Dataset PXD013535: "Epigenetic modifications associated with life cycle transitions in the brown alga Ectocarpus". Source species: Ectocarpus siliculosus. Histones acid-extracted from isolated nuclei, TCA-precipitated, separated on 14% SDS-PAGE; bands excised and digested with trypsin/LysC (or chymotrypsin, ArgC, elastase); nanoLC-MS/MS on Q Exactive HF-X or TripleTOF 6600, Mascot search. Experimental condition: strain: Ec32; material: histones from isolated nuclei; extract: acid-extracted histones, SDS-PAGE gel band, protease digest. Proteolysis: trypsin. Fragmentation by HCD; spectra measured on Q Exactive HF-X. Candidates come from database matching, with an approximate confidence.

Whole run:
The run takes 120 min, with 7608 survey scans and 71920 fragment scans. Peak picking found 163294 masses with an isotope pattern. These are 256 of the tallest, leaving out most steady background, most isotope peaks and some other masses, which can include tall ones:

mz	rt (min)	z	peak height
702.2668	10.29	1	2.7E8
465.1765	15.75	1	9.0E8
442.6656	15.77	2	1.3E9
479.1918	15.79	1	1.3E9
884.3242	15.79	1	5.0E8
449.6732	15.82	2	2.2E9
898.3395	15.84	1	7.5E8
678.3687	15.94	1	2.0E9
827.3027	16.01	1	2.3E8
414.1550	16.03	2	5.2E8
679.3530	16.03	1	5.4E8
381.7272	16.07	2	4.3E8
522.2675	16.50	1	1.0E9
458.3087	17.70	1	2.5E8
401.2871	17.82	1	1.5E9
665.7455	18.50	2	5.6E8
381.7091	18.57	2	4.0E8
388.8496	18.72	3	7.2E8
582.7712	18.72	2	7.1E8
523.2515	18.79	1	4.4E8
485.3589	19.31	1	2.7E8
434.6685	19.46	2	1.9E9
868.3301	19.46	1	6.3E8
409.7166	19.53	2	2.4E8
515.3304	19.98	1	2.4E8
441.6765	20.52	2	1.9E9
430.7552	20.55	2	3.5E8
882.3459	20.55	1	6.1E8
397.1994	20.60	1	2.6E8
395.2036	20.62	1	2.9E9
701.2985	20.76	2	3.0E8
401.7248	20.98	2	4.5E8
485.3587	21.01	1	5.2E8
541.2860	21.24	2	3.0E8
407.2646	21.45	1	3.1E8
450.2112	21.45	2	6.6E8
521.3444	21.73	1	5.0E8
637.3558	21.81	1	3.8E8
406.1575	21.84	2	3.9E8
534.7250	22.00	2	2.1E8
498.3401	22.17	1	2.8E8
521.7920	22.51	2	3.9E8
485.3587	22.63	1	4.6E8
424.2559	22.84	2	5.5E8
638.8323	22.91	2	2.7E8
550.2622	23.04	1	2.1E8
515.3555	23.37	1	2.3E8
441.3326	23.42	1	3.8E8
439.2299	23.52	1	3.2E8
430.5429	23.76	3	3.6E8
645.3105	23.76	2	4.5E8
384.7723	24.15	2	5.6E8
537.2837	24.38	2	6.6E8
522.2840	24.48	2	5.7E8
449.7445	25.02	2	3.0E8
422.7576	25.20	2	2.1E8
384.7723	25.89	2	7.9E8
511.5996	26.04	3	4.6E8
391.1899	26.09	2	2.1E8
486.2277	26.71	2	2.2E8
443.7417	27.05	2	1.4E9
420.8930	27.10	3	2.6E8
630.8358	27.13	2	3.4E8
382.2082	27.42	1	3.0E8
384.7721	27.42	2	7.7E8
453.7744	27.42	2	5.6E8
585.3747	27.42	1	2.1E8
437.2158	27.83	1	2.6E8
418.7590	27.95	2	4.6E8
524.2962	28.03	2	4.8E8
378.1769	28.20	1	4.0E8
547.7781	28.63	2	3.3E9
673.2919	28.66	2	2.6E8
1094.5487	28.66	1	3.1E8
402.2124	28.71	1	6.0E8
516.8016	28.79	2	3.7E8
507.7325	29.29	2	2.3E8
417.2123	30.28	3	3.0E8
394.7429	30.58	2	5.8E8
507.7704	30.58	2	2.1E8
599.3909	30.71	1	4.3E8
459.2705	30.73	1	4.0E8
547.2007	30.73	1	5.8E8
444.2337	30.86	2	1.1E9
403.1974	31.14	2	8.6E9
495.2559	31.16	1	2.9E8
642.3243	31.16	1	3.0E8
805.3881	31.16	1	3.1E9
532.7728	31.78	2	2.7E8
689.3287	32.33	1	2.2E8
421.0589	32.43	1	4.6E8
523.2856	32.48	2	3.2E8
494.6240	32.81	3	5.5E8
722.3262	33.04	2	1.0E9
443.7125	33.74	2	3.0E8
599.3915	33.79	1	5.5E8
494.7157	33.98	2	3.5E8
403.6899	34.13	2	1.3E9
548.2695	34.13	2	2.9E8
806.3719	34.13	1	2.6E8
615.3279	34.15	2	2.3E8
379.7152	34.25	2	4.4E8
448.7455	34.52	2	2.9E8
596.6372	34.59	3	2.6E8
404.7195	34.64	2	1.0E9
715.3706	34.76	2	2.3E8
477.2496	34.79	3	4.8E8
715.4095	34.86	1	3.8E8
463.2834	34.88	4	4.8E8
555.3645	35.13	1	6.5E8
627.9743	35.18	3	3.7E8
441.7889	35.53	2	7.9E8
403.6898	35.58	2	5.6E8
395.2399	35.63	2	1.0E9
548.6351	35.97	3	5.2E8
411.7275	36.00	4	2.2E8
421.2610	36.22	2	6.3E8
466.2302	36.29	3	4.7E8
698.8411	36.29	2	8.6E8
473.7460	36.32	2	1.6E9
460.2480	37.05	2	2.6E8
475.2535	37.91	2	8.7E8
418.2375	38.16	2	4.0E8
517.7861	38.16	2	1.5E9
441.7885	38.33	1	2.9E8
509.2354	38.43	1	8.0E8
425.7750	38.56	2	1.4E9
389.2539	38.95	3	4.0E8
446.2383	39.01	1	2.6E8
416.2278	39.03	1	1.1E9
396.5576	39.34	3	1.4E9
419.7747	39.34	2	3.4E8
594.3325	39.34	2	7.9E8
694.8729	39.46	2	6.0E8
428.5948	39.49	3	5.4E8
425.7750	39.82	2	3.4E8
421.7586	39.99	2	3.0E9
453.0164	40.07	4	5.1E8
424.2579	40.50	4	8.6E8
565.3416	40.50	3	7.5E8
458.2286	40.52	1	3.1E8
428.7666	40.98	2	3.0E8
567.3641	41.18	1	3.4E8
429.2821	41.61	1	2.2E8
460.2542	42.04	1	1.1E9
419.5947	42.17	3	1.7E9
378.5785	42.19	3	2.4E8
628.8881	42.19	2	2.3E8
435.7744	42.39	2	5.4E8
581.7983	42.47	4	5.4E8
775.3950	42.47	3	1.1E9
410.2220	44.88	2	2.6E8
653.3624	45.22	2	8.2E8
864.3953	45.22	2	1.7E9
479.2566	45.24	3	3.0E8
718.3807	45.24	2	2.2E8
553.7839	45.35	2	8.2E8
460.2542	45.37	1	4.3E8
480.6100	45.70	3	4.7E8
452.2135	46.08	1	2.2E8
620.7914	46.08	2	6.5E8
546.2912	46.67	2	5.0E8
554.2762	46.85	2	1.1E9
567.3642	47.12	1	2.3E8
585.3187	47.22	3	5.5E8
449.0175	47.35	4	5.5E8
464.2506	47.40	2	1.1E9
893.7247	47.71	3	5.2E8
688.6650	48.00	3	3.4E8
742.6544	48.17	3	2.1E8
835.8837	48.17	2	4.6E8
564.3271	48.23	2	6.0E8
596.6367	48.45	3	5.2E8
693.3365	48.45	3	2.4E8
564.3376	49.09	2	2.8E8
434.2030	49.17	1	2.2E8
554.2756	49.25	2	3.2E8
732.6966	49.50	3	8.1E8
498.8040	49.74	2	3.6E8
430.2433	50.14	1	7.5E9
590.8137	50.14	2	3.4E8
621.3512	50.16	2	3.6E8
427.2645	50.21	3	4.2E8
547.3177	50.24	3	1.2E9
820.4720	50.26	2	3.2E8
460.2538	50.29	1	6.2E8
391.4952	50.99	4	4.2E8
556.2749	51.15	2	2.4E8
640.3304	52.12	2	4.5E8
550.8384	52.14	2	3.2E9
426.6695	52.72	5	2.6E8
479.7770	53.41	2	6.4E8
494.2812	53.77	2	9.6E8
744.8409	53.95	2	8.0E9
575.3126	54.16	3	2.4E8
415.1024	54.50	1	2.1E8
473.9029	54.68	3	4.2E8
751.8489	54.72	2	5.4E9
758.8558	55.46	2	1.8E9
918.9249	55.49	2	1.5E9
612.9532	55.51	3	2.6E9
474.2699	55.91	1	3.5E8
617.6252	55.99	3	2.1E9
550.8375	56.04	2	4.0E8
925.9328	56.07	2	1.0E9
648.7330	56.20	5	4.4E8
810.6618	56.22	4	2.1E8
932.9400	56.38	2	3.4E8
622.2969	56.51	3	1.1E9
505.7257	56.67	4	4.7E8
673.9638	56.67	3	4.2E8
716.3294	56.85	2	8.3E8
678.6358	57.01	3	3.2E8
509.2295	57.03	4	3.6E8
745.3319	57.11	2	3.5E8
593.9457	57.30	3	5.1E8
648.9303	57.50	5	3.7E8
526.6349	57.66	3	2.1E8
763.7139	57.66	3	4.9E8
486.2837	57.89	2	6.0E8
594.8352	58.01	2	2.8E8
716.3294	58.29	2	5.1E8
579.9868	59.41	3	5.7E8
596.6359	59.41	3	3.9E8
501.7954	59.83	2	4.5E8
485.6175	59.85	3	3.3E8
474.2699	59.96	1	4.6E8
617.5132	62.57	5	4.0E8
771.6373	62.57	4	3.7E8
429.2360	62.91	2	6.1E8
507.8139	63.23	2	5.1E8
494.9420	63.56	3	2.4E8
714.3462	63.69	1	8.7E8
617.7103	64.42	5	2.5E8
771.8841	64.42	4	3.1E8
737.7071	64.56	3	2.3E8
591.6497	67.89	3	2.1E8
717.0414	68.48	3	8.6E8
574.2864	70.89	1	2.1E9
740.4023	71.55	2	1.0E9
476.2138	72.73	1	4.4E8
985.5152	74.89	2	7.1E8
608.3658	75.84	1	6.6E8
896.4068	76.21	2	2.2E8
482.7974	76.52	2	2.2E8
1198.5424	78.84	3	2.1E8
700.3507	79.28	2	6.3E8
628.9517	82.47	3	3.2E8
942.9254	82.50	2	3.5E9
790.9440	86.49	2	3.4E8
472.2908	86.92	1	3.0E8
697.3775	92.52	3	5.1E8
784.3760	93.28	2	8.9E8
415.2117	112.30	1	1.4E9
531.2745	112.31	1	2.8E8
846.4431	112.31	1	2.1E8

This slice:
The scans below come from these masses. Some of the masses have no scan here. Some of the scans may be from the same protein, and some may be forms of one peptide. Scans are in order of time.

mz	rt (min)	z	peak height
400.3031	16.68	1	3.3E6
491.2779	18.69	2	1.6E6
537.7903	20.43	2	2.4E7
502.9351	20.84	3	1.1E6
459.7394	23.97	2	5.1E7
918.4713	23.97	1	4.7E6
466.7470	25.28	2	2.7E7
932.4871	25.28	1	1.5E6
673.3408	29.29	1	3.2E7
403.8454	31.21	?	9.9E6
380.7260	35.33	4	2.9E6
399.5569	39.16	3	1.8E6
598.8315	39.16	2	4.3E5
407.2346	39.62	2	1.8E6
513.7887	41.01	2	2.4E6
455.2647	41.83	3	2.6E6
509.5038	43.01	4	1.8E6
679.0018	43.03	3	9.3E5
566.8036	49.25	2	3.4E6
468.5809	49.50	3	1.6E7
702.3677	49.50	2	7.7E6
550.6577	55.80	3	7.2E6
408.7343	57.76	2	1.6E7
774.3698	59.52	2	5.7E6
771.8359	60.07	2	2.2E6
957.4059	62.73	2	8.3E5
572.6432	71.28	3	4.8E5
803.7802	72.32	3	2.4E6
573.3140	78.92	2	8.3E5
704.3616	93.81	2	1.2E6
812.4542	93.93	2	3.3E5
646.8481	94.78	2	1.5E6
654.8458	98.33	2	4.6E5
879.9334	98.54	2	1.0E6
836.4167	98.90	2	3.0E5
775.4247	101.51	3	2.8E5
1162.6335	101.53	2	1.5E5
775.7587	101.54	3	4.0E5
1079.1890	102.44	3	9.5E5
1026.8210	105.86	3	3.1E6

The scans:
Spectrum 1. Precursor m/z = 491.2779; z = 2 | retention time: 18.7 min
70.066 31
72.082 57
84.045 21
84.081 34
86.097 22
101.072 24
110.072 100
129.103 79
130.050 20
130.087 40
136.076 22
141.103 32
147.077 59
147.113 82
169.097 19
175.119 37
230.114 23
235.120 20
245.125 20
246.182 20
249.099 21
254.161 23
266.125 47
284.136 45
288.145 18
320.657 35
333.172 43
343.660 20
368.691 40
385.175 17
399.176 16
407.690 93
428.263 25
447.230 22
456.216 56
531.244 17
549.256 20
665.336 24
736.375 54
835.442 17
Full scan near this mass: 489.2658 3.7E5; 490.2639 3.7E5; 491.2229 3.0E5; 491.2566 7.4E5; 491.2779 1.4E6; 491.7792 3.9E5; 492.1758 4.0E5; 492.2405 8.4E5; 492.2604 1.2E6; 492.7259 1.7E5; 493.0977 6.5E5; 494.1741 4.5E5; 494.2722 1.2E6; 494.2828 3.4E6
Fragment annotation: y1 = 147.113; y2 = 246.182; b2 = 254.161; b6 = 665.336; b6²⁺ = 333.172; b7 = 736.375; b7²⁺ = 368.691; b8 = 835.442; y1-H2O = 129.103; y1-NH3 = 130.087; imm(P) = 70.066; imm(V) = 72.082; imm(Q-NH3) = 84.045; imm(K-NH3) = 84.081; imm(Q) = 101.072
Best match: PRPDAQAVK - 0.95
Source protein: Small ribosomal subunit protein uS2 (Esi_0110_0002, D7FHP2)

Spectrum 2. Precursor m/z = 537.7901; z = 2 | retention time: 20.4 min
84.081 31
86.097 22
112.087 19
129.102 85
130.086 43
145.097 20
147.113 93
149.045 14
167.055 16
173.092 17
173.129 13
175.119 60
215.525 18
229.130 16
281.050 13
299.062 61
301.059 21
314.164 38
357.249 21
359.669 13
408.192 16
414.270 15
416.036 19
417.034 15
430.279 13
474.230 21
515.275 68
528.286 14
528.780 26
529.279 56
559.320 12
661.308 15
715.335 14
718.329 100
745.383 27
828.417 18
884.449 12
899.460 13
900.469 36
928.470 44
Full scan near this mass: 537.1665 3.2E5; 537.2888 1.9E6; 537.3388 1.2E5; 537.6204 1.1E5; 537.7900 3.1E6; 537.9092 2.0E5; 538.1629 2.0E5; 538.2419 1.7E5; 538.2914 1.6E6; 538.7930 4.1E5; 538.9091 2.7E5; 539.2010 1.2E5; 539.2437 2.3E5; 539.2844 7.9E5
Fragment annotation: y1 = 147.113; y3 = 357.249; y4 = 414.270; b6 = 661.308; b7 = 718.329; b7²⁺ = 359.669; b8²⁺ = 408.192; b9 = 928.470; y1-H2O = 129.102; y1-NH3 = 130.086; y9-H2O = 900.469; precursor-H2O²⁺ = 528.780; precursor-NH3²⁺ = 529.279; int(AT-CO) = 145.097; int(AT) = 173.092; imm(K-NH3) = 84.081; imm(L/I) = 86.097; imm(R-NH3) = 112.087
Best match: RAATTC(+57.02)GPLK - 0.90
Source protein: Ribulose bisphosphate carboxylase large chain (rbcL, D1J7D6)

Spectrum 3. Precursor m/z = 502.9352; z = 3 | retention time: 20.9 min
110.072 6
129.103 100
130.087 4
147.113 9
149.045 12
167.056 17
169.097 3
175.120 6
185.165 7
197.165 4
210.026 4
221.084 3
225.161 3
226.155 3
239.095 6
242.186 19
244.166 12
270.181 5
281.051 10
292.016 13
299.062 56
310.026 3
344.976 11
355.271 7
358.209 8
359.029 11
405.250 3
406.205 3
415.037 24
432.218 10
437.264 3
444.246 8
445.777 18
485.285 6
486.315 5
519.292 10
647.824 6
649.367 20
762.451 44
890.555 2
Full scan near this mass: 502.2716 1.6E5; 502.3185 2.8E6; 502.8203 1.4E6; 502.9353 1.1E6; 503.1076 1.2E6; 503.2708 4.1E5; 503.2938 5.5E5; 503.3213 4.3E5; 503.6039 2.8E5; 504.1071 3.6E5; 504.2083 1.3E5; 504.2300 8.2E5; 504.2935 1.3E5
Fragment annotation: y1 = 147.113; y4 = 444.246; y12²⁺ = 647.824; y12³⁺ = 432.218; y1-H2O = 129.103; y1-NH3 = 130.087; a2 = 185.165; imm(H) = 110.072
Best match: LVHDGKEQGVPAEK - 0.60; alternatively something unlisted - 0.40
Source protein: Uncharacterized protein (Esi_0014_0108, D8LEX1), if the peptide is right

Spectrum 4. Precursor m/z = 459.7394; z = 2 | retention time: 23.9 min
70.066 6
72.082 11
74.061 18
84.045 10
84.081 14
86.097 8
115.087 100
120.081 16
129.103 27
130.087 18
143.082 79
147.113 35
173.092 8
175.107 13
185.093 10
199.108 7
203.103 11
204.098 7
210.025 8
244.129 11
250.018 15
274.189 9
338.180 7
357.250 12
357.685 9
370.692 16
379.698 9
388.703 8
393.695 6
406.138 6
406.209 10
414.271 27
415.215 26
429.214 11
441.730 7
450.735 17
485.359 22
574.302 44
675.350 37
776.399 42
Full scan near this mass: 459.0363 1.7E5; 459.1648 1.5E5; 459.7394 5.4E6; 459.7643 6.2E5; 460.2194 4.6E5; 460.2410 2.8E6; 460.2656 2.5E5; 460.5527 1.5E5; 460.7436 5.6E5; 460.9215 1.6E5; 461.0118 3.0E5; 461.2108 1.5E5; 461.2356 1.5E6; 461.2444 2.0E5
Relative to scan 2, the neutral mass is about 156.10 Da lighter. The peaks in common include that scan's y1, y3 and y4.
Fragment annotation: y1 = 147.113; y3 = 357.250; y4 = 414.271; y5 = 574.302; y6 = 675.350; y6²⁺ = 338.180; y7 = 776.399; y7²⁺ = 388.703; b2 = 143.082; b3 = 244.129; y1-H2O = 129.103; y1-NH3 = 130.087; y7-H2O²⁺ = 379.698; y8-H2O²⁺ = 415.215; a2 = 115.087; precursor-H2O²⁺ = 450.735; int(AT) = 173.092; int(TT-CO) = 175.107; int(TT-H2O) = 185.093; int(TT) = 203.103; imm(P) = 70.066; imm(T) = 74.061; imm(K-NH3) = 84.081; imm(L/I) = 86.097
Best match: AATTC(+57.02)GPLK - 0.99
Source protein: Ribulose bisphosphate carboxylase large chain (rbcL, D1J7D6)

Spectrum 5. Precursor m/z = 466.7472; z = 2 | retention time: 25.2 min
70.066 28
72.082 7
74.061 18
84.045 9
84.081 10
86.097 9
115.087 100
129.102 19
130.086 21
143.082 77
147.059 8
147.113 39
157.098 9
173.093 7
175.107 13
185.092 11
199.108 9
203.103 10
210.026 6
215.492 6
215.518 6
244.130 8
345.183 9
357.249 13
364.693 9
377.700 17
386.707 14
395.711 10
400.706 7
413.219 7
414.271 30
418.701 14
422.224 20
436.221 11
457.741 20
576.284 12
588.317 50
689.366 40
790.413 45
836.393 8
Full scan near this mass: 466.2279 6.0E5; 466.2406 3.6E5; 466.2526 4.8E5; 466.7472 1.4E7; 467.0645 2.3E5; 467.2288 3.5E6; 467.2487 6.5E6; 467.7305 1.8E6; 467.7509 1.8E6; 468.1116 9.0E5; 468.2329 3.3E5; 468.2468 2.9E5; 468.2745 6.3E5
Relative to scan 4, this peptide measures about 14.02 Da heavier. The peaks in common include scan 4's b2, b3, y1, y3 and y4. Moved by the same mass, divided by the ion's charge: that scan's y5 to 588.317, y6 to 689.366, y7 to 790.413, y7²⁺ to 395.711.
Fragment annotation: y1 = 147.113; y3 = 357.249; y4 = 414.271; y5 = 588.317; y6 = 689.366; y7 = 790.413; y7²⁺ = 395.711; b2 = 143.082; b3 = 244.130; y1-H2O = 129.102; y1-NH3 = 130.086; y7-H2O²⁺ = 386.707; y8-H2O²⁺ = 422.224; a2 = 115.087; precursor-H2O²⁺ = 457.741; int(AT) = 173.093; int(TT-CO) = 175.107; int(TT-H2O) = 185.092; int(TT) = 203.103; imm(P) = 70.066; imm(T) = 74.061; imm(K-NH3) = 84.081; imm(L/I) = 86.097
Best match: AATTC(+71.04)GPLK - 0.90
Source protein: Ribulose bisphosphate carboxylase large chain (rbcL, D1J7D6)

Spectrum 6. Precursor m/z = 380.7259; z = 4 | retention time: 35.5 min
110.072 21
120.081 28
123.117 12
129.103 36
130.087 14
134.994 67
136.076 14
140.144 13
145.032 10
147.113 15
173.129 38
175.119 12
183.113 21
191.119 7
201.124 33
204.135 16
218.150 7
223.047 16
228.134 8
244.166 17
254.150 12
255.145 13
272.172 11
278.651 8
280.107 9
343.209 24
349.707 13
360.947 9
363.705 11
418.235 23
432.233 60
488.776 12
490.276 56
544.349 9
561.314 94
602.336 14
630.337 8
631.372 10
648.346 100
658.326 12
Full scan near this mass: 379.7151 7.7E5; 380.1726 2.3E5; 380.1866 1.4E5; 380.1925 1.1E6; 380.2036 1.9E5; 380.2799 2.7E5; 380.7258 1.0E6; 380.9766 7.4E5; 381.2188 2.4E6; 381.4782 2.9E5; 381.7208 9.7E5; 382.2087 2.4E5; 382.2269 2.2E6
Fragment annotation: y1 = 147.113; y2 = 204.135; y5 = 544.349; b4²⁺ = 278.651; b6²⁺ = 363.705; b7²⁺ = 432.233; b8²⁺ = 488.776; b10²⁺ = 602.336; y1-H2O = 129.103; y1-NH3 = 130.087; imm(H) = 110.072
Best match: RRQDGIHILNIGK - 0.99
Source protein: Small ribosomal subunit protein uS2 (Esi_0110_0002, D7FHP2)

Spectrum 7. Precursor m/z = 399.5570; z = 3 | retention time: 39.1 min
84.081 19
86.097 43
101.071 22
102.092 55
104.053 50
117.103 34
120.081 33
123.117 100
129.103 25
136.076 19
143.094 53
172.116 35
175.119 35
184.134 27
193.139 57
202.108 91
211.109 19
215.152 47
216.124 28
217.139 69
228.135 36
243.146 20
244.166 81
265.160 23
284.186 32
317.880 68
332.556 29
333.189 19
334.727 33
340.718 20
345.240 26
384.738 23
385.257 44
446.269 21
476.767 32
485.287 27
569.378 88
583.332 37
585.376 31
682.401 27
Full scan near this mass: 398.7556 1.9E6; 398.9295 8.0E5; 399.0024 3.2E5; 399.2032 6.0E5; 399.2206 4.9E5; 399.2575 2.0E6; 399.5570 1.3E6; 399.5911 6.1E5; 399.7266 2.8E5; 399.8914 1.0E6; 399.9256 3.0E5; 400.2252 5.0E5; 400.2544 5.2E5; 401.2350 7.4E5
Fragment annotation: y1 = 175.119; y3 = 333.189; y4 = 446.269; y5 = 583.332; y6 = 682.401; y9²⁺ = 476.767; a2 = 217.139; imm(L/I) = 86.097; imm(Q) = 101.071; imm(M) = 104.053
Best match: MLAAQVHIGTR - 0.99
Source protein: Small ribosomal subunit protein uS2 (Esi_0110_0002, D7FHP2)

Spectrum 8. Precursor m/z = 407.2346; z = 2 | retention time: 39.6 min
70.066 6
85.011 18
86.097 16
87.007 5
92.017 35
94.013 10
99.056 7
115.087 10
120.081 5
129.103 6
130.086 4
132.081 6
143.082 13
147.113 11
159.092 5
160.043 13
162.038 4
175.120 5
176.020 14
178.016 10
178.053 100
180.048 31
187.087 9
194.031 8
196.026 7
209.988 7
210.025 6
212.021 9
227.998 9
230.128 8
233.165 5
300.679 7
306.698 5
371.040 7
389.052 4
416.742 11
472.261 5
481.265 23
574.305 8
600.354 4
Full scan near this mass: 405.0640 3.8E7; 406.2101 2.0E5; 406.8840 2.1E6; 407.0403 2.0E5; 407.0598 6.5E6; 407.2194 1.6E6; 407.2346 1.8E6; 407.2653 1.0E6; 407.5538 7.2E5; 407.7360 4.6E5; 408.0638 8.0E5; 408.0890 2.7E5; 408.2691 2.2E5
Fragment annotation: y1 = 147.113; y5 = 600.354; y5²⁺ = 300.679; b2 = 143.082; y1-H2O = 129.103; y1-NH3 = 130.086; a2 = 115.087; imm(P) = 70.066; imm(W) = 159.092
Best match: AAAPWAVK - 0.90
Source protein: Uncharacterized protein (Esi_0014_0108, D8LEX1)

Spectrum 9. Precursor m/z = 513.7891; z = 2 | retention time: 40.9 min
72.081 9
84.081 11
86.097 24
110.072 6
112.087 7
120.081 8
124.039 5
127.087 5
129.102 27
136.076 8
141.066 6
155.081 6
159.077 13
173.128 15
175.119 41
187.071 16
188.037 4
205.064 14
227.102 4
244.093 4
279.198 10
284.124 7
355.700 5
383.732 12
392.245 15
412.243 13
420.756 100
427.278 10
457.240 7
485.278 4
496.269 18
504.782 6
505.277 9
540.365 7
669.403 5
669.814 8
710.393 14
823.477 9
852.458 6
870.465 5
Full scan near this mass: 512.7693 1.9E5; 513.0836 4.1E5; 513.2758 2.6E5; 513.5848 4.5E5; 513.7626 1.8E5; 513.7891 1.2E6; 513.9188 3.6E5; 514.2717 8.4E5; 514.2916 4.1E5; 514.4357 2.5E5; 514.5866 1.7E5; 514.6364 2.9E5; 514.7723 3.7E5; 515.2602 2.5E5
Fragment annotation: y1 = 175.119; y4²⁺ = 279.198; y6²⁺ = 392.245; y7²⁺ = 420.756; y8²⁺ = 485.278; b2 = 187.071; b3 = 244.093; b8 = 852.458; y3-NH3 = 427.278; y4-NH3 = 540.365; y5-NH3 = 669.403; y6-NH3²⁺ = 383.732; y7-NH3 = 823.477; y7-NH3²⁺ = 412.243; a2 = 159.077; precursor-H2O²⁺ = 504.782; precursor-NH3²⁺ = 505.277; int(GP-CO) = 127.087; int(GP) = 155.081; int(PE) = 227.102; int(EGP) = 284.124; imm(L/I) = 86.097; imm(R-NH3) = 112.087
Best match: GEGPEILRR - 0.99
Source protein: Ribulose bisphosphate carboxylase large chain (rbcL, D1J7D6)

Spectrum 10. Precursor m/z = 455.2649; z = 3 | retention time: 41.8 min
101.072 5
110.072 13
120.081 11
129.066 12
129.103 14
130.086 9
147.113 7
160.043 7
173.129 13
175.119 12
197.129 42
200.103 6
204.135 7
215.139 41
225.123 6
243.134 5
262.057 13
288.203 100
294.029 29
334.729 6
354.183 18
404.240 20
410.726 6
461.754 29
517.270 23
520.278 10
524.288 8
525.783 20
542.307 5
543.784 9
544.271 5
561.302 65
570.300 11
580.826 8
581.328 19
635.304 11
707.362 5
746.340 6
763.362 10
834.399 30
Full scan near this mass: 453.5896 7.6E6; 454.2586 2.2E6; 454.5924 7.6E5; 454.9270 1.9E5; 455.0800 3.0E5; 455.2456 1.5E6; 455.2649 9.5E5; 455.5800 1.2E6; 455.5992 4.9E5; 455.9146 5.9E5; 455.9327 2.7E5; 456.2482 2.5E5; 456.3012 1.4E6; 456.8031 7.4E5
Relative to scan 6, this peptide measures about 156.10 Da lighter. Shared peaks include that scan's y1 and y2. Shifted by that mass, divided by the ion's charge: that scan's b7²⁺ to 354.183 (b6²⁺ here), b8²⁺ to 410.726 (b7²⁺ here), b10²⁺ to 524.288 (b9²⁺ here).
Fragment annotation: y1 = 147.113; y2 = 204.135; b5 = 570.300; b6 = 707.362; b6²⁺ = 354.183; b7²⁺ = 410.726; b9²⁺ = 524.288; b10²⁺ = 580.826; y1-H2O = 129.103; y1-NH3 = 130.086; a5 = 542.307; imm(Q) = 101.072; imm(H) = 110.072
Best match: RQDGIHILNIGK - 0.90
Source protein: Small ribosomal subunit protein uS2 (Esi_0110_0002, D7FHP2)

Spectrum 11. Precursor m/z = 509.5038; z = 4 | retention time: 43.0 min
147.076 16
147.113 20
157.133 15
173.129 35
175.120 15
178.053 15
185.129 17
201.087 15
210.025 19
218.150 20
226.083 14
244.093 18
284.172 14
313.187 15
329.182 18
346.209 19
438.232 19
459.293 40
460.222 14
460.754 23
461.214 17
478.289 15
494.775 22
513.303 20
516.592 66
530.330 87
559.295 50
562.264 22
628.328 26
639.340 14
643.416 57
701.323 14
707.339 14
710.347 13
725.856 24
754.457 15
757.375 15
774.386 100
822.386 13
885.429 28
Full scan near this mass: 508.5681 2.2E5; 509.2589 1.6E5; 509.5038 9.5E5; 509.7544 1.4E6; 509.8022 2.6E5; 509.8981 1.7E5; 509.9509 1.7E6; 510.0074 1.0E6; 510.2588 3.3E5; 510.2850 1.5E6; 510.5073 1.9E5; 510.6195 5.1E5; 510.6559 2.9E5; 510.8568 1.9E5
Fragment annotation: y1 = 147.113; y2 = 284.172; y12²⁺ = 725.856; y13²⁺ = 774.386; y13³⁺ = 516.592; b2 = 201.087
Best match: (+42.01)-ASSSLPAC(+57.02)LHAKEEDIHK - 0.90
Source protein: Small ribosomal subunit protein uS2 (Esi_0110_0002, D7FHP2)
Probably co-isolated: AKEALDEQLALQAK/3 at m/z 509.95, with y2 = 218.150; b3 = 329.182; y3 = 346.209; y4 = 459.293; b5 = 513.303; y5 = 530.330; b6 = 628.328; y6 = 643.416; b7 = 757.375; b8 = 885.429

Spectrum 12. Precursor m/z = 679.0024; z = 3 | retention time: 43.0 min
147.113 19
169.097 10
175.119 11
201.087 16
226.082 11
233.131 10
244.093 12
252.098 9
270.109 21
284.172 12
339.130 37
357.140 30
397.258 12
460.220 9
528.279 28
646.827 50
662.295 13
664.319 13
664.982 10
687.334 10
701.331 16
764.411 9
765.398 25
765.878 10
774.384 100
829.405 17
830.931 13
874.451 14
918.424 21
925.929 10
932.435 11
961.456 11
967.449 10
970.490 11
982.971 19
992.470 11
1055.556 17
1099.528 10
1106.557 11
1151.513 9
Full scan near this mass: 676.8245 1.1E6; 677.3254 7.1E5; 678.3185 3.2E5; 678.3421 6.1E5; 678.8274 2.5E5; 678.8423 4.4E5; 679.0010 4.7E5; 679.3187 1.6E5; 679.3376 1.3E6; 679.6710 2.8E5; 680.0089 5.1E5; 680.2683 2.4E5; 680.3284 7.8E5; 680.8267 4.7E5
The same neutral mass as scan 11, at another charge and at about the same time. Shared peaks include that scan's b2, y1, y2 and y13²⁺.
Fragment annotation: y1 = 147.113; y2 = 284.172; y3 = 397.258; y9 = 1106.557; y13²⁺ = 774.384; y14²⁺ = 830.931; y15²⁺ = 874.451; b2 = 201.087; y13-NH3²⁺ = 765.878; b3-H2O = 270.109; b4-H2O = 357.140
Best match: (+42.01)-ASSSLPAC(+57.02)LHAKEEDIHK - 0.90
Source protein: Small ribosomal subunit protein uS2 (Esi_0110_0002, D7FHP2)

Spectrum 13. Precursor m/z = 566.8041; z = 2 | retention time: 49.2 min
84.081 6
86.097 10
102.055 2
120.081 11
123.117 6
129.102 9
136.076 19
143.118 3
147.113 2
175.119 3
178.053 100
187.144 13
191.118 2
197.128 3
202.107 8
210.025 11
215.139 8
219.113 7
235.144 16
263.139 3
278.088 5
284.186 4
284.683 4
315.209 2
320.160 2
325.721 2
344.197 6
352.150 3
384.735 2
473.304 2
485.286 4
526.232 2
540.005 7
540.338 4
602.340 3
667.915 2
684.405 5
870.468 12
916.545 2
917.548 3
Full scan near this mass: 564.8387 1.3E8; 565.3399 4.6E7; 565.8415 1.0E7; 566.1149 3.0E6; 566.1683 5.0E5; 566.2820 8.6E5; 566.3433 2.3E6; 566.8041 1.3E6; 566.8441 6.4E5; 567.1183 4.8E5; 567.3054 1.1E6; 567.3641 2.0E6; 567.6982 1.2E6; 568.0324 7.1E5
Fragment annotation: y1 = 175.119; y6 = 684.405; y8 = 870.468; b2 = 263.139; b3 = 320.160; a2 = 235.144; imm(L/I) = 86.097; imm(E) = 102.055; imm(Y) = 136.076
Best match: YVGEGPEILR - 0.55; alternatively something unlisted - 0.45
Source protein: Ribulose bisphosphate carboxylase large chain (rbcL, D1J7D6), if the peptide is right

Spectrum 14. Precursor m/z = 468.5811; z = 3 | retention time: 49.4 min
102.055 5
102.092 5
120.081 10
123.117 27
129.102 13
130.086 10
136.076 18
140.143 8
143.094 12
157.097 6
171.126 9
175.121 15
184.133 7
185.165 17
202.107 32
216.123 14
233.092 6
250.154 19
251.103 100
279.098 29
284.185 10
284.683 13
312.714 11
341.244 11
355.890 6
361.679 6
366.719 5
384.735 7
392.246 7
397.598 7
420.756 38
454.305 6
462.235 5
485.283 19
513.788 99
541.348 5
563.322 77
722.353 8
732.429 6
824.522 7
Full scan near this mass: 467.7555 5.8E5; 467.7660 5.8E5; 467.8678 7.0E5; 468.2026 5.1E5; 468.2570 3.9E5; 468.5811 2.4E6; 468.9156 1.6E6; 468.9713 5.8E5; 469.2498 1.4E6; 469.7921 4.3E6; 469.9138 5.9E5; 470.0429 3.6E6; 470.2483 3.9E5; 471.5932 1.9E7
Compared with scan 9, the neutral mass is about 377.16 Da heavier. The peaks in common include that scan's y1, y6²⁺ and y7²⁺.
Fragment annotation: y1 = 175.121; y6²⁺ = 392.246; y7²⁺ = 420.756; y9²⁺ = 513.788; y10²⁺ = 563.322; b2 = 279.098; a2 = 251.103; int(VG-CO) = 129.102; int(VG) = 157.097; imm(E) = 102.055; imm(Y) = 136.076
Best match: DYVGEGPEILRR - 0.99
Source protein: Ribulose bisphosphate carboxylase large chain (rbcL, D1J7D6)

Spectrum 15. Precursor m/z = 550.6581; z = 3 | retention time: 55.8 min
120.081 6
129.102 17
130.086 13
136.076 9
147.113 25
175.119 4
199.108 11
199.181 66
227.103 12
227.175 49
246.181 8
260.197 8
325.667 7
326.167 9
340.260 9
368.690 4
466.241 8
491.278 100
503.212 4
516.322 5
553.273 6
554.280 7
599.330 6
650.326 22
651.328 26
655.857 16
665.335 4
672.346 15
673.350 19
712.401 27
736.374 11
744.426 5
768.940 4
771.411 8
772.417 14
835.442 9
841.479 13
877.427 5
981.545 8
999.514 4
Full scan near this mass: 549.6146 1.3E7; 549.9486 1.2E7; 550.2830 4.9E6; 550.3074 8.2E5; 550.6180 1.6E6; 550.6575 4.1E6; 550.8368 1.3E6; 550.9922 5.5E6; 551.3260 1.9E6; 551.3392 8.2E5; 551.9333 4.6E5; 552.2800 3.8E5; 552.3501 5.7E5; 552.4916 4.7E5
Fragment annotation: y1 = 147.113; y2 = 246.181; y9 = 981.545; y9²⁺ = 491.278; y12²⁺ = 655.857; y13²⁺ = 712.401; y14²⁺ = 768.940; b2 = 227.175; b3 = 340.260; y1-H2O = 129.102; y1-NH3 = 130.086; a2 = 199.181; int(DPRP) = 466.241; int(PRPDAQ) = 665.335
Best match: LLIITDPRPDAQAVK - 0.99
Source protein: Small ribosomal subunit protein uS2 (Esi_0110_0002, D7FHP2)

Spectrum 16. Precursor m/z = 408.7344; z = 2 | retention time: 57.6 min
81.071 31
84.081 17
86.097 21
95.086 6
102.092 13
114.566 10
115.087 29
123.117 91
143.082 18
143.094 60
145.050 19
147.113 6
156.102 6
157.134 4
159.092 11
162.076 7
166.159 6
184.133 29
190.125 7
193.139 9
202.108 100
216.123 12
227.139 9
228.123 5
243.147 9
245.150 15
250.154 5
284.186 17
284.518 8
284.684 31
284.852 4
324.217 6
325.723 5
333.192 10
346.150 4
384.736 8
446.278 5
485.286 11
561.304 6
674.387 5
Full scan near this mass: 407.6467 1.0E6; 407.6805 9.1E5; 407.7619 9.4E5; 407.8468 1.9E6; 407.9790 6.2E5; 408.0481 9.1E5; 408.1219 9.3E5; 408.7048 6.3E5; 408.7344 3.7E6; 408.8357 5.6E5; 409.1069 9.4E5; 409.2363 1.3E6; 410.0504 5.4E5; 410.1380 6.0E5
Fragment annotation: y1 = 147.113; y2 = 333.192; y3 = 446.278; y4 = 561.304; y5 = 674.387; b2 = 143.082; a2 = 115.087; imm(K-NH3) = 84.081; imm(L/I) = 86.097; imm(W) = 159.092
Best match: AALDLWK - 0.98
Source protein: Ribulose bisphosphate carboxylase large chain (rbcL, D1J7D6)

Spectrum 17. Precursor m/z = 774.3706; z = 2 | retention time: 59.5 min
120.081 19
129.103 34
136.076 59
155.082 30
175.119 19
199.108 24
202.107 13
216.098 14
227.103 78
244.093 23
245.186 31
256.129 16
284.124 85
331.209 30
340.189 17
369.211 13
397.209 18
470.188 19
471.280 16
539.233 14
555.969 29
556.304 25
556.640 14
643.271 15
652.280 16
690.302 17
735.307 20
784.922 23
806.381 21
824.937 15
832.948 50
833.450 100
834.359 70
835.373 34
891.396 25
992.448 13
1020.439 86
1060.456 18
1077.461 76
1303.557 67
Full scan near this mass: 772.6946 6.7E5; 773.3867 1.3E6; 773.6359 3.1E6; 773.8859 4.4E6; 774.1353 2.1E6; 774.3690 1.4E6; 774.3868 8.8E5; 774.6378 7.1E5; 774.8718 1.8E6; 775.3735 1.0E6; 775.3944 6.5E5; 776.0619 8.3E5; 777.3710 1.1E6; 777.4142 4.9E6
Fragment annotation: y2 = 245.186; y4 = 471.280; b2 = 244.093; b6 = 735.307; b8 = 891.396; b9 = 1020.439; b10 = 1077.461; b10²⁺ = 539.233; b12 = 1303.557; b12²⁺ = 652.280; b12-H2O²⁺ = 643.271; a2 = 216.098; a9 = 992.448; int(GP) = 155.082; int(PE-CO) = 199.108; int(PE) = 227.103; int(EGP) = 284.124; int(PEI) = 340.189; int(GPEI) = 397.209; imm(Y) = 136.076
Best match: NEGRDYVGEGPEIL - 0.99
Source protein: Ribulose bisphosphate carboxylase large chain (rbcL, D1J7D6)

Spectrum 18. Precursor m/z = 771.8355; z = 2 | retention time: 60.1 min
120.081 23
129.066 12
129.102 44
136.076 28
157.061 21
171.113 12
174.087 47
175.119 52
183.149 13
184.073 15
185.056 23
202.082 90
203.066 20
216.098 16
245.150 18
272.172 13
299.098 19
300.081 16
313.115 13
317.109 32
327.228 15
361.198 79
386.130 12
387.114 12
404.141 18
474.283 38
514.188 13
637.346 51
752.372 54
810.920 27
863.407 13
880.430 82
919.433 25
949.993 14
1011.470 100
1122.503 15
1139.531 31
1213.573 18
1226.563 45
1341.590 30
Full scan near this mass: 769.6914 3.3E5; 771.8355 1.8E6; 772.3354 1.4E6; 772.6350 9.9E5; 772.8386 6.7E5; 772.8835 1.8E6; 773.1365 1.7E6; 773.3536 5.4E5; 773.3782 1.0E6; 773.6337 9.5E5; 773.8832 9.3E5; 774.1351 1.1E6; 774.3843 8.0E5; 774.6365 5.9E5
Fragment annotation: y1 = 175.119; y2 = 361.198; y3 = 474.283; y4 = 637.346; y5 = 752.372; y6 = 880.430; y7 = 1011.470; y8 = 1139.531; y9 = 1226.563; y10 = 1341.590; b2 = 202.082; b3 = 317.109; b4 = 404.141; y6-NH3 = 863.407; y8-NH3 = 1122.503; b2-H2O = 184.073; b2-NH3 = 185.056; b3-H2O = 299.098; b3-NH3 = 300.081; b4-H2O = 386.130; b4-NH3 = 387.114; b5-H2O = 514.188; a2 = 174.087; int(SD) = 203.066; int(SQ) = 216.098; imm(Y) = 136.076
Best match: NSDSQMQDYIWR - 0.99
Source protein: Small ribosomal subunit protein uS2 (Esi_0110_0002, D7FHP2)

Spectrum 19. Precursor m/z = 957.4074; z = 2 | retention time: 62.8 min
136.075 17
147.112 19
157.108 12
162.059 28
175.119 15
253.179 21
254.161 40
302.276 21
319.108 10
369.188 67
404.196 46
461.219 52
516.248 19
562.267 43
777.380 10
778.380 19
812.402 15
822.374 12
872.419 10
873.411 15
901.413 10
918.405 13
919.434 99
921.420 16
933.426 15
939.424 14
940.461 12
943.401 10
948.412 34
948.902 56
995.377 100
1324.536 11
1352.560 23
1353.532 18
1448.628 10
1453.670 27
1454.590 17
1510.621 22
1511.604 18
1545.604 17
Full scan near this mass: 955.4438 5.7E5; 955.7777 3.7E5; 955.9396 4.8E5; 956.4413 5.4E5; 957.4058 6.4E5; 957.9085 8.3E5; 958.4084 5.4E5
Fragment annotation: none made
Best match: unidentified

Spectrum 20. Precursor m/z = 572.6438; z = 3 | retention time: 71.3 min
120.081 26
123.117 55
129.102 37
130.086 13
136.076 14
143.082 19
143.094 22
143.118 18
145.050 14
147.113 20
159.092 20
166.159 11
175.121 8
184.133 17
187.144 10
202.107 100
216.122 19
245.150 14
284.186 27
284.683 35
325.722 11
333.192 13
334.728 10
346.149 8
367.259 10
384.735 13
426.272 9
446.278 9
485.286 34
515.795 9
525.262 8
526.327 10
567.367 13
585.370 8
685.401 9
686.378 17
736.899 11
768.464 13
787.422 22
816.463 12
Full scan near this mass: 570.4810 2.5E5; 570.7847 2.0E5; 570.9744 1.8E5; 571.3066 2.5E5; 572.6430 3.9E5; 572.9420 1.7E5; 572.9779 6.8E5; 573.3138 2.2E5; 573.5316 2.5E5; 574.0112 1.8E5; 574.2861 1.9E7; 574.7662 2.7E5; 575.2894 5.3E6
Compared with scan 4, this peptide measures about 797.45 Da heavier. Shared peaks include that scan's b2 and y1. Moved by the same mass, divided by the ion's charge: that scan's y6²⁺ to 736.899 (y13²⁺ here), y7²⁺ to 787.422 (y14²⁺ here).
Fragment annotation: y1 = 147.113; y2 = 333.192; y3 = 446.278; y7 = 816.463; y12²⁺ = 686.378; y13²⁺ = 736.899; y14²⁺ = 787.422; b2 = 143.082; y1-H2O = 129.102; y1-NH3 = 130.086; imm(W) = 159.092
Best match: AATTC(+57.02)GPLKAALDLWK - 0.90
Source protein: Ribulose bisphosphate carboxylase large chain (rbcL, D1J7D6)

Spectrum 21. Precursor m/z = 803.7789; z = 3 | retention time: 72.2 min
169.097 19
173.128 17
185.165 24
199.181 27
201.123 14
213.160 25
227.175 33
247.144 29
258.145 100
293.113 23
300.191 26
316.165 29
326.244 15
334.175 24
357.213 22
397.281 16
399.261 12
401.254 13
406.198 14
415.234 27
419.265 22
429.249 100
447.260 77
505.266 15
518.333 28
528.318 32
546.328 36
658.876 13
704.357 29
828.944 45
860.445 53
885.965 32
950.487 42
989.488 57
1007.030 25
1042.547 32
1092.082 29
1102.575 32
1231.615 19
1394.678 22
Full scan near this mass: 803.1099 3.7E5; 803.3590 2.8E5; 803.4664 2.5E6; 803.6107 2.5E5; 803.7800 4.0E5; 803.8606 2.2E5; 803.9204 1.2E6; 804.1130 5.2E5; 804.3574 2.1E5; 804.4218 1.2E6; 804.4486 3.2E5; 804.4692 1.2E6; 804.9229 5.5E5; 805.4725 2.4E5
Fragment annotation: y12²⁺ = 658.876; y15²⁺ = 828.944; y16²⁺ = 885.965; y17²⁺ = 950.487; y18²⁺ = 1007.030; y19²⁺ = 1042.547; y20²⁺ = 1092.082; b2 = 227.175; b3 = 326.244; b4 = 397.281; a2 = 199.181
Best match: IIVAIENPQDVVAISARPYGQR - 0.90
Source protein: Small ribosomal subunit protein uS2 (Esi_0110_0002, D7FHP2)
Probably co-isolated: VLYEIEGVSEELAR/2 at m/z 803.92, with b2 = 213.160; b4 = 505.266; y6 = 704.357; y8 = 860.445; y9 = 989.488; y10 = 1102.575; y11 = 1231.615; y12 = 1394.678

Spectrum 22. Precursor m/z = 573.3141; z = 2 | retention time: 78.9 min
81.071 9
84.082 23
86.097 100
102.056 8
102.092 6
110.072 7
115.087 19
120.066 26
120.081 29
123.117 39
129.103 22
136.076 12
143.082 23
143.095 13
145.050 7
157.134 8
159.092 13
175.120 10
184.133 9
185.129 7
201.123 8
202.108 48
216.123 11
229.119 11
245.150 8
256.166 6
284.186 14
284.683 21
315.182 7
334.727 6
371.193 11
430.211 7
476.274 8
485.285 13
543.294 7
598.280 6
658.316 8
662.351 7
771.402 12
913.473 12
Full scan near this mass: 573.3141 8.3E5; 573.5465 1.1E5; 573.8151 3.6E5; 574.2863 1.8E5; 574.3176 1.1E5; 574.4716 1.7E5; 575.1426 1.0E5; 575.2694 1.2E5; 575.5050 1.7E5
Against scan 16, this peptide measures about 329.16 Da heavier. Shared peaks include scan 16's b2. Moved by the same mass: scan 16's y1 to 476.274 (y4 here), y2 to 662.351 (y5 here).
Fragment annotation: y1 = 120.066; y4 = 476.274; y5 = 662.351; b2 = 143.082; b3 = 256.166; b4 = 371.193; b8 = 913.473; y1-H2O = 102.056; a2 = 115.087; int(WKD) = 430.211; int(DLWK) = 543.294; imm(K-NH3) = 84.082; imm(L/I) = 86.097; imm(W) = 159.092
Best match: AALDLWKDIT - 0.99
Source protein: Ribulose bisphosphate carboxylase large chain (rbcL, D1J7D6)

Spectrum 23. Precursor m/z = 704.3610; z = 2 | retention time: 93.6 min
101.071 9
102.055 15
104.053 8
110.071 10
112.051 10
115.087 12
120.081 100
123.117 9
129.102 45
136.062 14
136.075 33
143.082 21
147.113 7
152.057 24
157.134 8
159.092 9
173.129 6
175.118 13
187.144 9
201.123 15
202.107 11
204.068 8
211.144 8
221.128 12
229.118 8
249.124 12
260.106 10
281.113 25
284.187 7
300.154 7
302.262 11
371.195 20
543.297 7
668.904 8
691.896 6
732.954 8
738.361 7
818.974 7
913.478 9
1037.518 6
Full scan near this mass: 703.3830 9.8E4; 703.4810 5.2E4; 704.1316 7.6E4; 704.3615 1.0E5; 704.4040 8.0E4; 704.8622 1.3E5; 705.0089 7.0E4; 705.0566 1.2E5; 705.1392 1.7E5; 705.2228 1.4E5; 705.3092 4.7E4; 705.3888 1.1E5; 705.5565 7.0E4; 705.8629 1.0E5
Compared with scan 22, this peptide measures about 262.09 Da heavier. The peaks in common include scan 22's b2, b4 and b8. Moved by the same mass: that scan's y4 to 738.361 (y6 here).
Fragment annotation: y2 = 281.113; y6 = 738.361; y8 = 1037.518; b2 = 143.082; b4 = 371.195; b8 = 913.478; a2 = 115.087; int(ALD) = 300.154; imm(F) = 120.081; imm(W) = 159.092
Best match: AALDLWKDITFD - 0.70; alternatively something unlisted - 0.30
Source protein: Ribulose bisphosphate carboxylase large chain (rbcL, D1J7D6), if the peptide is right

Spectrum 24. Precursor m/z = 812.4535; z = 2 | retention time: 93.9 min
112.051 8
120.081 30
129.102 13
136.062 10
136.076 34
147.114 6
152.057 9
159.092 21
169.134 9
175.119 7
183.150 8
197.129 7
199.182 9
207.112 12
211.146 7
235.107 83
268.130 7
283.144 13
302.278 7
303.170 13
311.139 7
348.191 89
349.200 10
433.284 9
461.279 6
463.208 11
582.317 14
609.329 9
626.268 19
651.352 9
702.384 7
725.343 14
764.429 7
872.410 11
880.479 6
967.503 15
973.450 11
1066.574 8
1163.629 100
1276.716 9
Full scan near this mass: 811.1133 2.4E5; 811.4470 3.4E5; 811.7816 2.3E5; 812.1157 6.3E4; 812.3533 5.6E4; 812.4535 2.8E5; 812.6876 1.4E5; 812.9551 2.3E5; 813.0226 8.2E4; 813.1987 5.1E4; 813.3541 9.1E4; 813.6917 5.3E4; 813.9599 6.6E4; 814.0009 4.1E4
Fragment annotation: y1 = 147.114; y5 = 609.329; y8 = 880.479; y9 = 967.503; y10 = 1066.574; y11 = 1163.629; y11²⁺ = 582.317; y12 = 1276.716; b2 = 235.107; b3 = 348.191; b4 = 461.279; y1-H2O = 129.102; a2 = 207.112; int(PV-CO) = 169.134; int(LP-CO) = 183.150; int(PV) = 197.129; int(LP) = 211.146; imm(F) = 120.081; imm(Y) = 136.076
Best match: YALLPVSSLAFLSDK - 0.99
Source protein: Arp2/3 complex 41 kDa subunit (ARP8, D8LGD0)

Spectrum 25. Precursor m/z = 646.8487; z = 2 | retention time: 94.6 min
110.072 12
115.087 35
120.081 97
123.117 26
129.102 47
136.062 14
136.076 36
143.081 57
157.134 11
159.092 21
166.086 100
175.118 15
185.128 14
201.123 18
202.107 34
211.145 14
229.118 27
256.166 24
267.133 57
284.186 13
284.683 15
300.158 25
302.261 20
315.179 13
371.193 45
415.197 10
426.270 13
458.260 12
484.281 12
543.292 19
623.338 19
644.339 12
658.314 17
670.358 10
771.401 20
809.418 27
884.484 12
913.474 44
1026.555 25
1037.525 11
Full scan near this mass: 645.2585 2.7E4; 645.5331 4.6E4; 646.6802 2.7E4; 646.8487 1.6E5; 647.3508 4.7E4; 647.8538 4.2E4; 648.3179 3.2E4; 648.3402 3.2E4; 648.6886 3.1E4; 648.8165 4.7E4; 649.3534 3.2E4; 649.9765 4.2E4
Compared with scan 22, this peptide measures about 147.07 Da heavier. The peaks in common include scan 22's b2, b3, b4 and b8. Shifted by that mass: that scan's y1 to 267.133 (y2 here), y4 to 623.338 (y5 here), y5 to 809.418 (y6 here).
Fragment annotation: y1 = 166.086; y2 = 267.133; y5 = 623.338; y6 = 809.418; y8 = 1037.525; b2 = 143.081; b3 = 256.166; b4 = 371.193; b5 = 484.281; b6 = 670.358; b8 = 913.474; b9 = 1026.555; a2 = 115.087; int(AL-CO) = 157.134; int(AL) = 185.128; int(LD-CO) = 201.123; int(LD) = 229.118; int(ALD) = 300.158; int(WK) = 315.179; int(DLW) = 415.197; int(KDIT) = 458.260; int(DLWK) = 543.292; imm(F) = 120.081; imm(W) = 159.092
Best match: AALDLWKDITF - 0.99
Source protein: Ribulose bisphosphate carboxylase large chain (rbcL, D1J7D6)

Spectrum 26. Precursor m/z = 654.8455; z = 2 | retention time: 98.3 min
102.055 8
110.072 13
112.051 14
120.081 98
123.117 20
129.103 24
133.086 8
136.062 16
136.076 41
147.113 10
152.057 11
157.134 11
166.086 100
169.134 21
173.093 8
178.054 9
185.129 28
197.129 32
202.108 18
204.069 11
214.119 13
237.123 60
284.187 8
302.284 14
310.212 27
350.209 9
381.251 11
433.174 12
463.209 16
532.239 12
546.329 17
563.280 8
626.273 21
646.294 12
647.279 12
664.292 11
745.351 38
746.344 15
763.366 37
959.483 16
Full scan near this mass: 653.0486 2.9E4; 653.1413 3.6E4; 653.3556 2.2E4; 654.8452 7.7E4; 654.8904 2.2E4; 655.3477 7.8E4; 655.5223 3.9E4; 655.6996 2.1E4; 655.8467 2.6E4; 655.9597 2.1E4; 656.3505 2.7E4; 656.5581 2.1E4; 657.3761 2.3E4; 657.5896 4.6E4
Fragment annotation: y1 = 166.086; y2 = 237.123; y3 = 350.209; y5 = 546.329; b6 = 664.292; b7 = 763.366; b9 = 959.483; b4-H2O = 433.174; b5-H2O = 532.239; b7-H2O = 745.351; a1 = 102.055; a2 = 173.093; int(IA-CO) = 157.134; int(VP-CO) = 169.134; int(IA) = 185.129; int(VP) = 197.129; int(VN) = 214.119; int(PVI) = 310.212; int(PVIA) = 381.251; imm(F) = 120.081; imm(Y) = 136.076
Best match: EASYVNVPVIAF - 0.90
Source protein: Small ribosomal subunit protein uS2 (Esi_0110_0002, D7FHP2)

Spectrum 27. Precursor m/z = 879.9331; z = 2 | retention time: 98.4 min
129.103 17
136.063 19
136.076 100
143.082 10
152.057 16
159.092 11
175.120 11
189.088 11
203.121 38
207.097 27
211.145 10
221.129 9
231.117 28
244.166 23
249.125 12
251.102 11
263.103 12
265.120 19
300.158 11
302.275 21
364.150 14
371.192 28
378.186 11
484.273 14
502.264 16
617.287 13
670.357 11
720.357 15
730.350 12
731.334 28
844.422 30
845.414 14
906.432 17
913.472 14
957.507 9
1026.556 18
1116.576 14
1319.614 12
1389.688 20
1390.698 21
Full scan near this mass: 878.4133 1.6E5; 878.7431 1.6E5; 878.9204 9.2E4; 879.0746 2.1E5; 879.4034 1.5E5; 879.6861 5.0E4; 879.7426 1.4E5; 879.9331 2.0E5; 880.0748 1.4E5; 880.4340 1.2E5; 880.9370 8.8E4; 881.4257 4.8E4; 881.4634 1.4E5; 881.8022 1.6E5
Relative to scan 25, the neutral mass is about 466.17 Da heavier. The peaks in common include that scan's b2, b4, b5, b6, b8 and b9.
Fragment annotation: y2 = 207.097; y14²⁺ = 844.422; b2 = 143.082; b4 = 371.192; b5 = 484.273; b6 = 670.357; b8 = 913.472; b9 = 1026.556; b12 = 1389.688; y2-H2O = 189.088; int(TFD) = 364.150; imm(Y) = 136.076; imm(W) = 159.092; b12 isotope = 1390.698
Best match: AALDLWKDITFDYTS - 0.99
Source protein: Ribulose bisphosphate carboxylase large chain (rbcL, D1J7D6)

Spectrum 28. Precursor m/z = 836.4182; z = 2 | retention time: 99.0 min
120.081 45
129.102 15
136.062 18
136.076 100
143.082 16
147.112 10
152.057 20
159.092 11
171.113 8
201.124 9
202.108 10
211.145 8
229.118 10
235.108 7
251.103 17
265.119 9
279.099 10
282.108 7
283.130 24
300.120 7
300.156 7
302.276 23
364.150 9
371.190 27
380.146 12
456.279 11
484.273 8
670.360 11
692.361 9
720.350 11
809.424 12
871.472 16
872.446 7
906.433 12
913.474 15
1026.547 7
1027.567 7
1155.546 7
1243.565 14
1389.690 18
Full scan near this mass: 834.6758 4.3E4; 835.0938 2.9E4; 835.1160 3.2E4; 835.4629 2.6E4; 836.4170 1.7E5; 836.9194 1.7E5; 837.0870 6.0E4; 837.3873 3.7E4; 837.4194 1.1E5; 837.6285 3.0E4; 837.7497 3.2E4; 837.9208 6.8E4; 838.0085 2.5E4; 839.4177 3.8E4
Compared with scan 27, this peptide measures about 87.03 Da lighter. The peaks in common include that scan's b2, b4, b5, b6, b8, b9 and b12.
Fragment annotation: y2 = 283.130; b2 = 143.082; b4 = 371.190; b5 = 484.273; b6 = 670.360; b8 = 913.474; b9 = 1026.547; b12 = 1389.690; y2-H2O = 265.119; y3-H2O = 380.146; a5 = 456.279; int(LD-CO) = 201.124; int(LD) = 229.118; int(DY-CO) = 251.103; int(DY) = 279.099; int(ALD) = 300.156; int(TFD) = 364.150; imm(F) = 120.081; imm(Y) = 136.076; imm(W) = 159.092
Best match: AALDLWKDITFDYT - 0.99
Source protein: Ribulose bisphosphate carboxylase large chain (rbcL, D1J7D6)

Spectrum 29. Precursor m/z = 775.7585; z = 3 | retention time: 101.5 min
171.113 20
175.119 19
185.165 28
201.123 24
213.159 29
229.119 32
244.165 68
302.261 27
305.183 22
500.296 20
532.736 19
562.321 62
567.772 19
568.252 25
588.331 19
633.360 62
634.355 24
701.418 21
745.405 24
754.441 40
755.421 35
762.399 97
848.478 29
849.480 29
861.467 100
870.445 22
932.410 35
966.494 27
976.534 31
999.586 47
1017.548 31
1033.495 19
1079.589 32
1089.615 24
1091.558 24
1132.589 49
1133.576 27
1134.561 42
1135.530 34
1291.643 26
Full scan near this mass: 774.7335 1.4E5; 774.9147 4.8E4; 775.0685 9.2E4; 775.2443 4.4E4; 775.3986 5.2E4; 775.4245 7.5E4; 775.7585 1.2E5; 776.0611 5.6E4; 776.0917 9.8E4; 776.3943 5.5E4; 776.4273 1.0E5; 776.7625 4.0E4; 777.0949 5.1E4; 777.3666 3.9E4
Fragment annotation: y3 = 305.183; y6 = 562.321; y7 = 633.360; y8 = 762.399; y9 = 861.467; y11 = 1017.548; y12 = 1132.589; b2 = 213.159; b7 = 754.441; b10 = 1079.589; y2-NH3 = 201.123; a2 = 185.165; int(GL) = 171.113; int(DL) = 229.119
Best match: LVLEGLEPDLIDGVVEAGSLSAK selected as M+1 - 0.90
Source protein: Uncharacterized protein (Esi_0014_0108, D8LEX1)

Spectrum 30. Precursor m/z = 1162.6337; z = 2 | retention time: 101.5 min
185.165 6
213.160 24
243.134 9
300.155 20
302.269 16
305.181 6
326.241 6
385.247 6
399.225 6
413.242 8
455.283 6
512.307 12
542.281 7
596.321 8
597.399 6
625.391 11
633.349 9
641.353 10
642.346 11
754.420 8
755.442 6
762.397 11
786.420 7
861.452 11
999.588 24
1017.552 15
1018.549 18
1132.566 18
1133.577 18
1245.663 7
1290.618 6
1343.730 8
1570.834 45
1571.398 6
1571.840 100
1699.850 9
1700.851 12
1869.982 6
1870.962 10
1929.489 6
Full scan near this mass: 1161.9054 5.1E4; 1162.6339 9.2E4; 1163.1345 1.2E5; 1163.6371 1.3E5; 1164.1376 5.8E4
Fragment annotation: y3 = 305.181; y7 = 633.349; y8 = 762.397; y9 = 861.452; y11 = 1017.552; y12 = 1132.566; y13 = 1245.663; y16 = 1570.834; y17 = 1699.850; y19 = 1869.982; b2 = 213.160; b3 = 326.241; b4 = 455.283; b5 = 512.307; b6 = 625.391; b7 = 754.420; a2 = 185.165; int(LEG) = 300.155; int(VLEG) = 399.225; y11 isotope = 1018.549; y12 isotope = 1133.577; y17 isotope = 1700.851
Best match: LVLEGLEPDLIDGVVEAGSLSAK - 0.99
Source protein: Uncharacterized protein (Esi_0014_0108, D8LEX1)

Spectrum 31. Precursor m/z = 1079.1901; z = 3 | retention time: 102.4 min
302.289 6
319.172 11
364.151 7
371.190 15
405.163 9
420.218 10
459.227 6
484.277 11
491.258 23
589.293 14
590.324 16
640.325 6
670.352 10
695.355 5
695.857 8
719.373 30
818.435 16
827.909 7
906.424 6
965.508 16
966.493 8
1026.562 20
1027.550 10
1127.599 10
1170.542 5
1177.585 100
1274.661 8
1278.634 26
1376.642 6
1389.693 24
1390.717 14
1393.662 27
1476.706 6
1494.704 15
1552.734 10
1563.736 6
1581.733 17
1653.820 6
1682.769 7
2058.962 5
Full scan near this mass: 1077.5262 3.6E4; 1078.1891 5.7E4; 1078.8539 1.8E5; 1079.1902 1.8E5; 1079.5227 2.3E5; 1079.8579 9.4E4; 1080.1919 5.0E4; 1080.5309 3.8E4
Fragment annotation: y3 = 319.172; y4 = 420.218; y5 = 491.258; y6 = 590.324; y7 = 719.373; y8 = 818.435; y9 = 965.508; y11 = 1177.585; y11²⁺ = 589.293; y12 = 1278.634; y13 = 1393.662; y14 = 1494.704; y15 = 1581.733; y16 = 1682.769; b4 = 371.190; b5 = 484.277; b6 = 670.352; b9 = 1026.562; b10 = 1127.599; b11 = 1274.661; b12 = 1389.693; b12²⁺ = 695.355; b14 = 1653.820; y13-NH3 = 1376.642; y14-H2O = 1476.706; y15-H2O = 1563.736; int(TFD) = 364.151; int(TSTD) = 405.163; b12²⁺ isotope = 695.857
Best match: AALDLWKDITFDYTSTDTPDFVEVATGSR selected as M+1 - 0.99
Source protein: Ribulose bisphosphate carboxylase large chain (rbcL, D1J7D6)

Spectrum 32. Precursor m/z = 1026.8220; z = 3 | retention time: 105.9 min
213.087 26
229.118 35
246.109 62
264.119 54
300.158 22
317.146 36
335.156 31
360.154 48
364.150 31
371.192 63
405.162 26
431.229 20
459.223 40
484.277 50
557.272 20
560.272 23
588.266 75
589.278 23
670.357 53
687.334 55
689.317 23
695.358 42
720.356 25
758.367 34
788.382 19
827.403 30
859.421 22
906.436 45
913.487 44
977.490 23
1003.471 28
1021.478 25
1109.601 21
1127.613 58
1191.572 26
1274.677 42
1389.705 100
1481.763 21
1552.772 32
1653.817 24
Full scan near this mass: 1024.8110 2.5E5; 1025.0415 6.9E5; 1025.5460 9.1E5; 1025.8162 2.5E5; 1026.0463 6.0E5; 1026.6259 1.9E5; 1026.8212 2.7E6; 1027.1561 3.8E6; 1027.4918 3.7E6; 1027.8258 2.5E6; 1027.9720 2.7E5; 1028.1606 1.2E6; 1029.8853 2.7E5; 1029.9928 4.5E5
Compared with scan 27, this peptide measures about 1319.59 Da heavier. Shared peaks include scan 27's b4, b5, b6, b8 and b12.
Fragment annotation: y3 = 264.119; y4 = 335.156; y10 = 1021.478; b4 = 371.192; b5 = 484.277; b6 = 670.357; b8 = 913.487; b10 = 1127.613; b11 = 1274.677; b12 = 1389.705; b12²⁺ = 695.358; b13 = 1552.772; b14 = 1653.817; y3-H2O = 246.109; y4-H2O = 317.146; y10-H2O = 1003.471; b10-H2O = 1109.601; int(PD) = 213.087; int(LD) = 229.118; int(PDF) = 360.154; int(TFD) = 364.150; int(TSTD) = 405.162; int(PDFV) = 459.223; int(PDFVE) = 588.266; int(PDFVEV) = 687.334
Best match: AALDLWKDITFDYTSTDTPDFVEVATGS - 0.90
Source protein: Ribulose bisphosphate carboxylase large chain (rbcL, D1J7D6)

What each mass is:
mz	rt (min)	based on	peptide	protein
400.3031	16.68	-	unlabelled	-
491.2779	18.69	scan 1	PRPDAQAVK	Small ribosomal subunit protein uS2 (D7FHP2)
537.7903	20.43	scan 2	RAATTC(+57.02)GPLK	rbcL
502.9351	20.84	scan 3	LVHDGKEQGVPAEK (uncertain)	Uncharacterized protein (D8LEX1), if the peptide is right
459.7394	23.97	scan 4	AATTC(+57.02)GPLK	rbcL
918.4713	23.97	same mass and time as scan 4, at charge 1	AATTC(+57.02)GPLK	rbcL
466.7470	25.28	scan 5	AATTC(+71.04)GPLK	rbcL
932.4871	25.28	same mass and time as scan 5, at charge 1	AATTC(+71.04)GPLK	rbcL
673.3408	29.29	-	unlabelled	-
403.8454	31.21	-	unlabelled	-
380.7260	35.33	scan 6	RRQDGIHILNIGK	Small ribosomal subunit protein uS2 (D7FHP2)
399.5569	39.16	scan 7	MLAAQVHIGTR	Small ribosomal subunit protein uS2 (D7FHP2)
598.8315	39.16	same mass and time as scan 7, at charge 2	MLAAQVHIGTR	Small ribosomal subunit protein uS2 (D7FHP2)
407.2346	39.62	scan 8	AAAPWAVK	Uncharacterized protein (D8LEX1)
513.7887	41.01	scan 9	GEGPEILRR	rbcL
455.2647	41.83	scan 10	RQDGIHILNIGK	Small ribosomal subunit protein uS2 (D7FHP2)
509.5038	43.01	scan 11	(+42.01)-ASSSLPAC(+57.02)LHAKEEDIHK	Small ribosomal subunit protein uS2 (D7FHP2)
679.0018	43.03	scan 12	(+42.01)-ASSSLPAC(+57.02)LHAKEEDIHK	Small ribosomal subunit protein uS2 (D7FHP2)
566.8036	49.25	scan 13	YVGEGPEILR (uncertain)	rbcL, if the peptide is right
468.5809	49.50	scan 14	DYVGEGPEILRR	rbcL
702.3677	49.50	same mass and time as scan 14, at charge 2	DYVGEGPEILRR	rbcL
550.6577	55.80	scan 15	LLIITDPRPDAQAVK	Small ribosomal subunit protein uS2 (D7FHP2)
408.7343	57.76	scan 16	AALDLWK	rbcL
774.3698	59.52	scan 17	NEGRDYVGEGPEIL	rbcL
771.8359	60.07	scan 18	NSDSQMQDYIWR	Small ribosomal subunit protein uS2 (D7FHP2)
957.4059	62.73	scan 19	unlabelled	-
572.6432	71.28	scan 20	AATTC(+57.02)GPLKAALDLWK	rbcL
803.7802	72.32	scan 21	IIVAIENPQDVVAISARPYGQR	Small ribosomal subunit protein uS2 (D7FHP2)
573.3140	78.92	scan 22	AALDLWKDIT	rbcL
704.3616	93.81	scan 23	AALDLWKDITFD (uncertain)	rbcL, if the peptide is right
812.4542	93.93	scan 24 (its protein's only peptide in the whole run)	YALLPVSSLAFLSDK	ARP8 (rests on one peptide)
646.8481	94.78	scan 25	AALDLWKDITF	rbcL
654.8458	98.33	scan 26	EASYVNVPVIAF	Small ribosomal subunit protein uS2 (D7FHP2)
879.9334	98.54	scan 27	AALDLWKDITFDYTS	rbcL
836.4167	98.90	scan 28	AALDLWKDITFDYT	rbcL
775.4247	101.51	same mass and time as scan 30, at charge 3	LVLEGLEPDLIDGVVEAGSLSAK	Uncharacterized protein (D8LEX1)
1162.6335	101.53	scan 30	LVLEGLEPDLIDGVVEAGSLSAK	Uncharacterized protein (D8LEX1)
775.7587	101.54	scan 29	LVLEGLEPDLIDGVVEAGSLSAK selected as M+1	Uncharacterized protein (D8LEX1)
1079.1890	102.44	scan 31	AALDLWKDITFDYTSTDTPDFVEVATGSR selected as M+1	rbcL
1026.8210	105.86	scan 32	AALDLWKDITFDYTSTDTPDFVEVATGS	rbcL

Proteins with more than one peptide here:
- Scans 1, 6, 7, 10, 11, 12, 15, 18, 21 and 26: 9 peptides of Small ribosomal subunit protein uS2 (Esi_0110_0002, D7FHP2). These scans cover residues 2-55, 66-87 and 123-149 of its 350 residues.
- Scans 2, 4, 5, 9, 14, 16, 17, 20, 22, 25, 27, 28, 31 and 32: 13 peptides of Ribulose bisphosphate carboxylase large chain (rbcL, D1J7D6). These scans cover residues 435-488 of its 488 residues. Scans 13 and 23 may belong here too.
- Scans 8, 29 and 30: 2 peptides of Uncharacterized protein (Esi_0014_0108, D8LEX1). These scans cover residues 7-14 and 33-55 of its 136 residues. Scan 3 may belong here too.